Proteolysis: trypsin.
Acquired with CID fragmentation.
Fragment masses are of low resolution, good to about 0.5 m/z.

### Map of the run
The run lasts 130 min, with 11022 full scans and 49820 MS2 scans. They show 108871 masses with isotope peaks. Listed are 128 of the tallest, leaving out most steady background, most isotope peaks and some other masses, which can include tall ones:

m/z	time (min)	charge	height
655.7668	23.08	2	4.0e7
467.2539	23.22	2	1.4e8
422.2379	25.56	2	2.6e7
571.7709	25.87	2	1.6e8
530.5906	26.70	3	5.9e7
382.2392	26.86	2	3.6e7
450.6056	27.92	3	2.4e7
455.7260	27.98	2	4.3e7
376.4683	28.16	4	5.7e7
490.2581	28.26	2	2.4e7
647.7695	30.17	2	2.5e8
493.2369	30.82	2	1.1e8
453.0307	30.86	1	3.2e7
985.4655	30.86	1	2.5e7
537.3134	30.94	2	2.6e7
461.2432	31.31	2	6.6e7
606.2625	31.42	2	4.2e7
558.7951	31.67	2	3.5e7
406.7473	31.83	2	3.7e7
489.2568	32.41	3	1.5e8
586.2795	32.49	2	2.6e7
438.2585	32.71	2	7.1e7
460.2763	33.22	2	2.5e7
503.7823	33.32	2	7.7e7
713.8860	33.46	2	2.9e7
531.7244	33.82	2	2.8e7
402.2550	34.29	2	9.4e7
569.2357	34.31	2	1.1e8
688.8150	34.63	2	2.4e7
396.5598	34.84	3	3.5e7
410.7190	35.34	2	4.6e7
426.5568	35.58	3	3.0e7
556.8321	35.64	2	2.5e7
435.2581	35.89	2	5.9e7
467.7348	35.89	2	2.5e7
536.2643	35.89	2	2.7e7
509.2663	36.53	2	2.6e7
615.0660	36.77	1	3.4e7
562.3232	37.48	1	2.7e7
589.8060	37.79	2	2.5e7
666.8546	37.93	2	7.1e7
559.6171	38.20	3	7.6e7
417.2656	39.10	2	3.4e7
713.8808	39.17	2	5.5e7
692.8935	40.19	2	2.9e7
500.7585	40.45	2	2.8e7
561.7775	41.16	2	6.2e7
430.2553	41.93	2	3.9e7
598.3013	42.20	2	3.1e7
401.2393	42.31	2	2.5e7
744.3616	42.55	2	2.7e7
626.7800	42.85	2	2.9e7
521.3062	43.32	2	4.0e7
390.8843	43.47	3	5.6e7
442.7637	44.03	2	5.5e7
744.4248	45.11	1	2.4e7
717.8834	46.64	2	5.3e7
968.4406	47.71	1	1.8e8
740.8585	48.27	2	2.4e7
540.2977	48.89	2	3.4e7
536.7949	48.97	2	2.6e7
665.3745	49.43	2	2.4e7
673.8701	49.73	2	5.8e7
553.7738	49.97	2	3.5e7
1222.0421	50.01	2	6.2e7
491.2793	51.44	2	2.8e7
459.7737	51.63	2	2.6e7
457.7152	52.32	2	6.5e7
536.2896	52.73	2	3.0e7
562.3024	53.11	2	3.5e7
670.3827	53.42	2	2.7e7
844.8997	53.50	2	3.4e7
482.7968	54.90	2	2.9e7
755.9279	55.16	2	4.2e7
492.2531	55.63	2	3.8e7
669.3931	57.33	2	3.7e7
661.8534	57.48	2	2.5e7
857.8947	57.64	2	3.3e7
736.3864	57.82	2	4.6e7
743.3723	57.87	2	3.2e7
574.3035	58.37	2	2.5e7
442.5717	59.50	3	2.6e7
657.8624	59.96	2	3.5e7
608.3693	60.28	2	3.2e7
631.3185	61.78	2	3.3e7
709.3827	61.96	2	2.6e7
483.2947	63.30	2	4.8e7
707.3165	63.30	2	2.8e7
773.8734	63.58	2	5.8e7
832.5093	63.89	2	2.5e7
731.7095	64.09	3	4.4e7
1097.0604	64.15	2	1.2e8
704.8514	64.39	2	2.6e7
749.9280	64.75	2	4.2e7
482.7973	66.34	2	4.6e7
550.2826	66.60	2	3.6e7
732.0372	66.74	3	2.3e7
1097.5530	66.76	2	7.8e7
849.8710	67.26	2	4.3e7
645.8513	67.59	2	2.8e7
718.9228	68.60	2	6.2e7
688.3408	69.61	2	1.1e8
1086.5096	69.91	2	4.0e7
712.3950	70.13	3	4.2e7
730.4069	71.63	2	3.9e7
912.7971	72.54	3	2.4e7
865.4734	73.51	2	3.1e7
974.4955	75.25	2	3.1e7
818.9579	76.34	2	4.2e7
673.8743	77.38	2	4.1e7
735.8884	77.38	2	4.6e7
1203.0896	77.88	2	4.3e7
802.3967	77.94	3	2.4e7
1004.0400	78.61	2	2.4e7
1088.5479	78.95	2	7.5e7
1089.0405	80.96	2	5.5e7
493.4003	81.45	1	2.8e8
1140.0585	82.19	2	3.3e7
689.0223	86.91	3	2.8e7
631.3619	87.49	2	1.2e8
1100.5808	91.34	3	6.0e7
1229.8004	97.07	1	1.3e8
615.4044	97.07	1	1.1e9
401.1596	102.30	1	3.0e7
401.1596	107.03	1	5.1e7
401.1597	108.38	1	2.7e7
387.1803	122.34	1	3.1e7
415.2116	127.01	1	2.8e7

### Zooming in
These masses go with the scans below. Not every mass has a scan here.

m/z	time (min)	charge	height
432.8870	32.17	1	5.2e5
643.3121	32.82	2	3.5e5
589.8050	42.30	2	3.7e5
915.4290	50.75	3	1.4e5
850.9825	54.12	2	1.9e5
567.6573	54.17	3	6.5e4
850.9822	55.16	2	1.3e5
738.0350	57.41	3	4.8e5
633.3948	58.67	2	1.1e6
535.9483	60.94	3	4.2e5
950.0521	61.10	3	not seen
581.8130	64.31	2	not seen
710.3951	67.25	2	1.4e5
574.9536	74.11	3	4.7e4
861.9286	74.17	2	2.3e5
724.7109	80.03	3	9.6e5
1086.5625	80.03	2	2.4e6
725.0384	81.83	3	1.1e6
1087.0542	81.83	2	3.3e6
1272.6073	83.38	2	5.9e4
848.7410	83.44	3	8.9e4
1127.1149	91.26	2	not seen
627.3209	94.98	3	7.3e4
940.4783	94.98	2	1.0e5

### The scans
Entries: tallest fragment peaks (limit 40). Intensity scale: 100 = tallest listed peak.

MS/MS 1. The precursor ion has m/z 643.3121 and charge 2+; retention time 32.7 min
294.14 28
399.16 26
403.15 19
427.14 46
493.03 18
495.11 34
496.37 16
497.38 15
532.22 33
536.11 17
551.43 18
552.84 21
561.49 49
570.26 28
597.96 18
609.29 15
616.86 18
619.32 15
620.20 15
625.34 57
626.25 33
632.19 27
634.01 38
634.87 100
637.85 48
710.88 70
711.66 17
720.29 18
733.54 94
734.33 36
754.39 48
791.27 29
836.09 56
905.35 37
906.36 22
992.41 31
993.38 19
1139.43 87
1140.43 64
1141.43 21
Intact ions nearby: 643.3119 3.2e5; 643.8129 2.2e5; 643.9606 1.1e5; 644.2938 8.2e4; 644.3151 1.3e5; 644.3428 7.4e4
Annotation: y2+ +FQ 294.14 | y4+ +NS 495.11 | y7+ +STA 754.39 | b3+ +RFV 403.15 | b4+ +E 532.22 | b5+ +S 619.32 | b6+ +T 720.29 | b7+ +A 791.27 | b8+ +N 905.35 | b9+ +S 992.41 | b10+ +F 1139.43 | b10++ 570.26 | prec-H2O++ 634.01 | b8+ isotope 906.36 | b9+ isotope 993.38 | b10+ isotope 1140.43
Best candidate: RFVESTANSFQ (99%)

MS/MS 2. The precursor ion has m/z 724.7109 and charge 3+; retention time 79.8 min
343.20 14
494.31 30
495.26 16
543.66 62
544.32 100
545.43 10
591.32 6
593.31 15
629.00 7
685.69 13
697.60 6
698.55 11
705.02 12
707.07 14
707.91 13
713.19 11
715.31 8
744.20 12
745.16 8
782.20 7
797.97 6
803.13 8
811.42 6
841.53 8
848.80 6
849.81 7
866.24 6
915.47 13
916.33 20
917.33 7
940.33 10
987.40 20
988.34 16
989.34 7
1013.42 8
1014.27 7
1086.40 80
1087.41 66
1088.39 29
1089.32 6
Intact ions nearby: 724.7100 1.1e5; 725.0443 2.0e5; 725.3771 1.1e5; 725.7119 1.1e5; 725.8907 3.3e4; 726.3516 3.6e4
Annotation: y3+ +PVK 343.20 | y12++ 593.31 | y13++ +A 629.00 | y14++ +I 685.69 | b7+ 803.13 | b8+ +I 916.33 | b9+ +A 987.40 | b9++ 494.31 | b17++ 866.24 | b18++ +V 915.47 | b20++ +PV 1013.42 | y11++ or b10++ 543.66 | y11+ or b10+ 1086.40 | b8+ isotope 917.33 | b9+ isotope 988.34
Best candidate: VDC[Carbamidomethyl]PLFAIAVPGDFNGGVPVK (90%)

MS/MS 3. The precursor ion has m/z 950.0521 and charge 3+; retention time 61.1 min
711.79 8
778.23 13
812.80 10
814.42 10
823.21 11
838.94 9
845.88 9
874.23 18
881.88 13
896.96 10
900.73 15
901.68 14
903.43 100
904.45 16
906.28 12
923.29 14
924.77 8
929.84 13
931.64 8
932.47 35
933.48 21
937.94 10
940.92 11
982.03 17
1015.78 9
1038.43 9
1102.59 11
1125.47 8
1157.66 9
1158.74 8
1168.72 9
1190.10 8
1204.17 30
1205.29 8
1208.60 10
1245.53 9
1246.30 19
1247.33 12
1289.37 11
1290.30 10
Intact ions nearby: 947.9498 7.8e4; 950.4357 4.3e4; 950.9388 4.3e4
Annotation: y7+ 823.21 | y16++ 982.03 | y18++ +LQ 1102.59 | y21++ +N[Deamidated]GD 1246.30 | b14++ 838.94
Best candidate: IDEN[Deamidated]GDLQC[Carbamidomethyl]SYHGWSFDGC[Carbamidomethyl]GLC[Carbamidomethyl]TR (65%)

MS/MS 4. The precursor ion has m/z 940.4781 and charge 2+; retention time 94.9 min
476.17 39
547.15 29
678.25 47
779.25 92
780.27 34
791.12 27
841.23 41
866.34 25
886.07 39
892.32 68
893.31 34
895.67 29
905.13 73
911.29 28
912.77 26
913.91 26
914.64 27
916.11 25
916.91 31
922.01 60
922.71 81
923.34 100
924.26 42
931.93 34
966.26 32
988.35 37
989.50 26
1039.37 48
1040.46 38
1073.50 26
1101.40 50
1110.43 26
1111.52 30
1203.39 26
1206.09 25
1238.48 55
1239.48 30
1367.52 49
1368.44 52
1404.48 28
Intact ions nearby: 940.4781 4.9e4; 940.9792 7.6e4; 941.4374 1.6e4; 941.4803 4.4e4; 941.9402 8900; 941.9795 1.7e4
Annotation: y4+ 476.17 | y5+ +A 547.15 | y6+ +M 678.25 | y7+ +T 779.25 | y8+ +L 892.32 | y9+ +F 1039.37 | y10+ +A 1110.43 | y11+ +Q 1238.48 | y12+ +E 1367.52 | y14++ +NV 791.12 | b8+ 841.23 | b9+ +F 988.35 | b10+ +L 1101.40 | b13+ +TMA 1404.48 | a10+ 1073.50 | y7+ isotope 780.27 | y8+ isotope 893.31 | b9+ isotope 989.50 | y9+ isotope 1040.46 | y11+ isotope 1239.48 | y12+ isotope 1368.44
Best candidate: DAINVEQAFLTMASEIK (99%)

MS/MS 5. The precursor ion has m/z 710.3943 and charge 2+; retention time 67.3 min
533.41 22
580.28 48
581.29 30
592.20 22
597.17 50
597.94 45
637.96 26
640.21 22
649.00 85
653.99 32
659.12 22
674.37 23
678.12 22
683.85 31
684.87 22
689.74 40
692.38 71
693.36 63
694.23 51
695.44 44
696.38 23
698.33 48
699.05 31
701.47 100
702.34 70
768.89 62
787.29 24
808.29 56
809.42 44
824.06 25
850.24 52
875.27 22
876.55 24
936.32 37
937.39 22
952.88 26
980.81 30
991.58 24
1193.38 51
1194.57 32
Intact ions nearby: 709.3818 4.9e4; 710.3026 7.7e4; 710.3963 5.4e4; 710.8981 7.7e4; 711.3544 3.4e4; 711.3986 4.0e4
Annotation: y4+ 580.28 | y6+ +DI 808.29 | y7+ +Q 936.32 | y10+ +SGL 1193.38 | y10++ 597.17 | y11++ +L 653.99 | prec-H2O++ 701.47 | y7+ isotope 937.39 | y10+ isotope 1194.57
Best candidate: LLSGLQDIEYLR (99%)

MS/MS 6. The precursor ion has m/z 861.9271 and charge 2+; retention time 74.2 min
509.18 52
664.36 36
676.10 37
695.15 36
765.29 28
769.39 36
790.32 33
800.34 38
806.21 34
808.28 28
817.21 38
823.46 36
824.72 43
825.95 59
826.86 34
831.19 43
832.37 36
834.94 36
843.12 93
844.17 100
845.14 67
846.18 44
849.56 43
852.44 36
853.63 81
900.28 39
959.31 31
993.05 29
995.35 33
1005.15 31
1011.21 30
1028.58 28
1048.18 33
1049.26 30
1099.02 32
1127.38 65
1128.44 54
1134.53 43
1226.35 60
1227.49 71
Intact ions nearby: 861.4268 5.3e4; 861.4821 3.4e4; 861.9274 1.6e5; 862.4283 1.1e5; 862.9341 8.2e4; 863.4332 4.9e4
Annotation: y4+ 509.18 | y7+ +FED 900.28 | y8+ +Q 1028.58 | y9+ +V 1127.38 | y10+ +V 1226.35 | b6+ 695.15 | b7+ +Q 823.46 | y9+ isotope 1128.44
Best candidate: WPNVVVQFEDFQSK (90%)

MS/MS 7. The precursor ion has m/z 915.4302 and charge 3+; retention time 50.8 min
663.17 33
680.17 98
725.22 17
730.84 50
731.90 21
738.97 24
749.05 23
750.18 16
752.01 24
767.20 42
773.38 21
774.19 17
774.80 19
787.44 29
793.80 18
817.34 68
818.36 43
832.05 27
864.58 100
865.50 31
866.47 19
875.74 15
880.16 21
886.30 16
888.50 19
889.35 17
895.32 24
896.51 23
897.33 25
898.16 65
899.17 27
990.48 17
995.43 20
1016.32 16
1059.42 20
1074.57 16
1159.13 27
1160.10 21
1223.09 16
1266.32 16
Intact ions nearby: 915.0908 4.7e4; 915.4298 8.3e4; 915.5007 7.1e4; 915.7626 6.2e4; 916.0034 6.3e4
Annotation: y6+ 725.22 | y8+ +AV 895.32 | y18++ 995.43 | b14++ 738.97 | b15++ +W 832.05 | b16++ +S 875.74 | b20++ 1074.57
Best candidate: IGPGHYEPQSGPQQWSVAVEGNDYK isolated at M+1 (80%)

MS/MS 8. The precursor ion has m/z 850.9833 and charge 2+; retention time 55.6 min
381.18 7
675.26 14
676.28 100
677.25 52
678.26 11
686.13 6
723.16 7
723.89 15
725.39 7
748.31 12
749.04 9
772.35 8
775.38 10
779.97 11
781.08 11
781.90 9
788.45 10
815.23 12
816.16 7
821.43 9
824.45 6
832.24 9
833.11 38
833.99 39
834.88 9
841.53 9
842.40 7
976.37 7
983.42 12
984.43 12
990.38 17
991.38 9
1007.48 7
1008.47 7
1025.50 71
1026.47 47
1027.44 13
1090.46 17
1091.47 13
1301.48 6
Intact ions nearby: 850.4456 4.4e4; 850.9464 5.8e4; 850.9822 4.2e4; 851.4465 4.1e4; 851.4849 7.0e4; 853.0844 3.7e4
Annotation: y3+ +SFK 381.18 | y6+ +PPT 676.28 | y7+ +V 775.38 | y9+ +SN 976.37 | b8+ 725.39 | b11+ +SNV 1025.50 | b11-H2O+ 1007.48 | b11-NH3+ 1008.47 | y6+ isotope 677.25 | b11+ isotope 1026.47
Best candidate: IVIIASGASNVPPTSFK (90%)

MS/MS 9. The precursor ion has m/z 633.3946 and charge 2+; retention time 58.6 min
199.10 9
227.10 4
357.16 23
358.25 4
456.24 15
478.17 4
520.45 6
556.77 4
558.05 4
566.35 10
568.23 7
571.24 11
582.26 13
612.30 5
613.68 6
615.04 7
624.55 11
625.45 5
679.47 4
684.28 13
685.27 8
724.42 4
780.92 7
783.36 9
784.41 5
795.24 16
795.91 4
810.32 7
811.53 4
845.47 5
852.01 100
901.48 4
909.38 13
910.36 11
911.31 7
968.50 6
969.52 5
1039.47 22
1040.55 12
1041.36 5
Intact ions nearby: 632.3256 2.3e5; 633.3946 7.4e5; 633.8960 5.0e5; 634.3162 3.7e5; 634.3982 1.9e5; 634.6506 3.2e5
Annotation: y3+ +PLK 357.16 | y4+ +V 456.24 | y5+ +D 571.24 | y6+ +L 684.28 | y7+ +V 783.36 | y9+ +GQ 968.50 | y10+ +A 1039.47 | b2+ +LI 227.10 | b6+ 582.26 | b8+ +LD 810.32 | b9+ +V 909.38 | a2+ 199.10 | prec-H2O++ 624.55 | y3+ isotope 358.25 | y7+ isotope 784.41 | y10+ isotope 1040.55
Best candidate: LIAGQVLDVPLK (99%)

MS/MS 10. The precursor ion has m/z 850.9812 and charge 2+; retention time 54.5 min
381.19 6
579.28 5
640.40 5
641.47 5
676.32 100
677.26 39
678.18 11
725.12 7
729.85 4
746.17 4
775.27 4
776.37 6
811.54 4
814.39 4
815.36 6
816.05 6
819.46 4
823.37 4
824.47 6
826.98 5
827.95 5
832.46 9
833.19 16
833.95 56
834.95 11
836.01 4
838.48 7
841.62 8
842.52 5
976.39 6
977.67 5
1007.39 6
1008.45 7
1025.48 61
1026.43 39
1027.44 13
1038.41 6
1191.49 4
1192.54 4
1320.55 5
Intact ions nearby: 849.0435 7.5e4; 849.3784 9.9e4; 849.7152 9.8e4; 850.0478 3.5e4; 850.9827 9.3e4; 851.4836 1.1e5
The same precursor as scan 8. The peaks in common include that scan's b11+, y3+, y6+, y7+ and y9+.
Annotation: y3+ +SFK 381.19 | y6+ +PPT 676.32 | y7+ +V 775.27 | y9+ +SN 976.39 | y12+ +SGA 1191.49 | b11+ 1025.48 | b14+ +PPT 1320.55 | b11-H2O+ 1007.39 | b11-NH3+ 1008.45 | prec-H2O++ 841.62 | y6+ isotope 677.26 | b11+ isotope 1026.43
Best candidate: IVIIASGASNVPPTSFK (90%)

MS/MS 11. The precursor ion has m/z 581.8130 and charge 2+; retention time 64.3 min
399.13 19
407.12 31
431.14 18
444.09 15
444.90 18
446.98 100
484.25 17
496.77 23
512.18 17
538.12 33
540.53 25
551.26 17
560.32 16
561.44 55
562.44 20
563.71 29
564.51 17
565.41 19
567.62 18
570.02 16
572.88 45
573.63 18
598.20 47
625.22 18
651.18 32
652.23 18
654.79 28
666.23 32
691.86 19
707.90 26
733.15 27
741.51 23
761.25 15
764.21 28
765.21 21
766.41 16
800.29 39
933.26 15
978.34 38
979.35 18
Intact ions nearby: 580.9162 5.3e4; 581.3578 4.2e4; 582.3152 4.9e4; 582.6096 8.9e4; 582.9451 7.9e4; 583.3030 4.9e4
Annotation: y3+ +MEK 407.12 | y4+ +M 538.12 | y5+ +L 651.18 | y6+ +L 764.21 | y8+ +DV 978.34 | b4+ 399.13 | b5+ +L 512.18 | b6+ +L 625.22 | a5+ 484.25 | prec-H2O++ 572.88 | y8+ isotope 979.35
Best candidate: IADVLLMMEK (99%)

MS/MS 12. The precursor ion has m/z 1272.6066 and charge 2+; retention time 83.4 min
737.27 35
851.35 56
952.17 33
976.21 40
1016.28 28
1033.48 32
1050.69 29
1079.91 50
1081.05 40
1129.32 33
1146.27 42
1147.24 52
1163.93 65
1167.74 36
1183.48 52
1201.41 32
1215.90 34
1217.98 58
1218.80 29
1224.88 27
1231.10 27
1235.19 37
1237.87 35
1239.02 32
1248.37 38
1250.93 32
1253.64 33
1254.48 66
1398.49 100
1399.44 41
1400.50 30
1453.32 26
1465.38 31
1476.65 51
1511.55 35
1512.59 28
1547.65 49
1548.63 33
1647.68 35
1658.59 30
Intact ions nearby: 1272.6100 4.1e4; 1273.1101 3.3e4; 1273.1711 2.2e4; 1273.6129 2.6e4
Annotation: y6+ 737.27 | y7+ +N 851.35 | y10+ +C[Carbamidomethyl]AT 1183.48 | y12+ +SQ 1398.49 | y13+ +I 1511.55 | y14+ +F 1658.59 | b9+ 1033.48 | b9-NH3+ 1016.28 | y12+ isotope 1399.44 | y13+ isotope 1512.59
Best candidate: NLTEEEVAFISQC[Carbamidomethyl]ATNYTNLAR (90%)

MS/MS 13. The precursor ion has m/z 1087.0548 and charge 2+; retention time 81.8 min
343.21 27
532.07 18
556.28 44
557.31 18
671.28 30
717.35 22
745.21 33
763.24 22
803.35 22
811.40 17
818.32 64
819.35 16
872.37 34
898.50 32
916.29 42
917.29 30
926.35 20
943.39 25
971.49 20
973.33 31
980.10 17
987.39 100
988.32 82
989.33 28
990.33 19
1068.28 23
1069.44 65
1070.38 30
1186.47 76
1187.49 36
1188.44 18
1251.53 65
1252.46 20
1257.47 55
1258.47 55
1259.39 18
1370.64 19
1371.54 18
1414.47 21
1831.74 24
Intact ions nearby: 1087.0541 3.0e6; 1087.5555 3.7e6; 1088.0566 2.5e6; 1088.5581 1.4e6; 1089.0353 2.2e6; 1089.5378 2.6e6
Compared with scan 2, this peptide measures about 0.98 Da heavier. Recurring here: scan 2's b7+, b8+, b9+ and y3+.
Annotation: y3+ +PVK 343.21 | y6+ +GGV 556.28 | y7+ +N[Deamidated] 671.28 | y8+ +F 818.32 | y12+ 1186.47 | y13+ +A 1257.47 | y14+ +I 1370.64 | y19++ 980.10 | b7+ 803.35 | b8+ +I 916.29 | b9+ +A 987.39 | y10-NH3+ 973.33 | y6+ isotope 557.31 | y8+ isotope 819.35 | b8+ isotope 917.29 | y12+ isotope 1187.49 | y14+ isotope 1371.54
Best candidate: VDC[Carbamidomethyl]PLFAIAVPGDFN[Deamidated]GGVPVK (85%)

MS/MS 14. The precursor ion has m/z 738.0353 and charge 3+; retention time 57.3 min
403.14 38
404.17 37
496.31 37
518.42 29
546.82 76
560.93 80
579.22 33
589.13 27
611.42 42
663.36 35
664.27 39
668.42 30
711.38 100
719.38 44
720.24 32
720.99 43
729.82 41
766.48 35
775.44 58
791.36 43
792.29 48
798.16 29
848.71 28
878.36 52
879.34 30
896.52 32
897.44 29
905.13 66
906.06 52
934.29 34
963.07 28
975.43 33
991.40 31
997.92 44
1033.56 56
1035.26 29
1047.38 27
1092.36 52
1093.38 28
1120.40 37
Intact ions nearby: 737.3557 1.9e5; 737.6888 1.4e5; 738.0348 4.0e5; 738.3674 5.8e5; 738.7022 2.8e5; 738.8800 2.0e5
Annotation: no ion series assigned
Best candidate: none found

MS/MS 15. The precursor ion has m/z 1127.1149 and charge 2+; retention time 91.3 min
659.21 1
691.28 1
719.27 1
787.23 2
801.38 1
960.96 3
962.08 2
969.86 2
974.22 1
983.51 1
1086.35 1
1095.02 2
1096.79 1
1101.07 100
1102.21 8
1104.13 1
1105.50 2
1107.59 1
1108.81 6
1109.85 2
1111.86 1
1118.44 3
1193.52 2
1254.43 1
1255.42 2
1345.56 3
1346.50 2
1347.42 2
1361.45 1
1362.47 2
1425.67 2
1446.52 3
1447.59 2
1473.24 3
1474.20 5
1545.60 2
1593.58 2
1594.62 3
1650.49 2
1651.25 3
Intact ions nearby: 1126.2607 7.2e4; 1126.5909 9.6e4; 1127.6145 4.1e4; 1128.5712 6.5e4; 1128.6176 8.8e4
Annotation: y11+ 1345.56 | y12+ +T 1446.52 | y11+ isotope 1346.50 | y12+ isotope 1447.59
Best candidate: QPVGVVGAVTPWNFPLAMITR (60%)

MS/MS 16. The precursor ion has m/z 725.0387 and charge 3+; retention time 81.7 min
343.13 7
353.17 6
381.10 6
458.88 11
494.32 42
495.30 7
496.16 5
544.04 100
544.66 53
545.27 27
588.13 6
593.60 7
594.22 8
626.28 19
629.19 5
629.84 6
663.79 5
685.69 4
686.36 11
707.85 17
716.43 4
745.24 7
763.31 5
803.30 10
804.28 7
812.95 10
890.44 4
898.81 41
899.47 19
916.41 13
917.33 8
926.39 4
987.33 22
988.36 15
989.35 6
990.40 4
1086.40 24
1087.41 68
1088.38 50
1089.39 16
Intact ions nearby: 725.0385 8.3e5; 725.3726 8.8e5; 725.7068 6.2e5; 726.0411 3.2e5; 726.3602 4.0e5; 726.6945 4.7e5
The same neutral mass as scan 13, in a different charge state and at about the same time. Shared peaks include scan 13's b7+, b8+, b9+ and y3+.
Annotation: y3+ +PVK 343.13 | y11+ 1087.41 | y11++ 544.66 | y12++ +V 594.22 | y13++ +A 629.19 | y14++ +I 686.36 | b7+ 803.30 | b8+ +I 916.41 | b8++ 458.88 | b9+ +A 987.33 | b9++ 494.32 | b10+ +V 1086.40 | b7+ isotope 804.28 | b8+ isotope 917.33 | b9+ isotope 988.36 | y11+ isotope 1088.38
Best candidate: VDC[Carbamidomethyl]PLFAIAVPGDFN[Deamidated]GGVPVK (80%)

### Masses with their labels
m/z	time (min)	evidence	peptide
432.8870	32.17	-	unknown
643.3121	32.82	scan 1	RFVESTANSFQ
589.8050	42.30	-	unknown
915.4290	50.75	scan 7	IGPGHYEPQSGPQQWSVAVEGNDYK isolated at M+1 (uncertain)
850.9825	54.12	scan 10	IVIIASGASNVPPTSFK
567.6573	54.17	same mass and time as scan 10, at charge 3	IVIIASGASNVPPTSFK
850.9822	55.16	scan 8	IVIIASGASNVPPTSFK
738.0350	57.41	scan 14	unknown
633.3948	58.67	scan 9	LIAGQVLDVPLK
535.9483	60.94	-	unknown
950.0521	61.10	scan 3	IDEN[Deamidated]GDLQC[Carbamidomethyl]SYHGWSFDGC[Carbamidomethyl]GLC[Carbamidomethyl]TR (uncertain)
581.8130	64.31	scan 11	IADVLLMMEK
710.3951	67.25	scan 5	LLSGLQDIEYLR
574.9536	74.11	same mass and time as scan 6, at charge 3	WPNVVVQFEDFQSK
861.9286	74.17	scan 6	WPNVVVQFEDFQSK
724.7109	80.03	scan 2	VDC[Carbamidomethyl]PLFAIAVPGDFNGGVPVK
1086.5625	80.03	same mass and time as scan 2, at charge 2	VDC[Carbamidomethyl]PLFAIAVPGDFNGGVPVK
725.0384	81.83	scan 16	VDC[Carbamidomethyl]PLFAIAVPGDFN[Deamidated]GGVPVK (uncertain)
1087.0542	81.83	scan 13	VDC[Carbamidomethyl]PLFAIAVPGDFN[Deamidated]GGVPVK
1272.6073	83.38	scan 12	NLTEEEVAFISQC[Carbamidomethyl]ATNYTNLAR
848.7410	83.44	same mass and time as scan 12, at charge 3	NLTEEEVAFISQC[Carbamidomethyl]ATNYTNLAR
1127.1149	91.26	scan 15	QPVGVVGAVTPWNFPLAMITR (uncertain)
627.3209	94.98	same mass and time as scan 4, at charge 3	DAINVEQAFLTMASEIK
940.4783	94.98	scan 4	DAINVEQAFLTMASEIK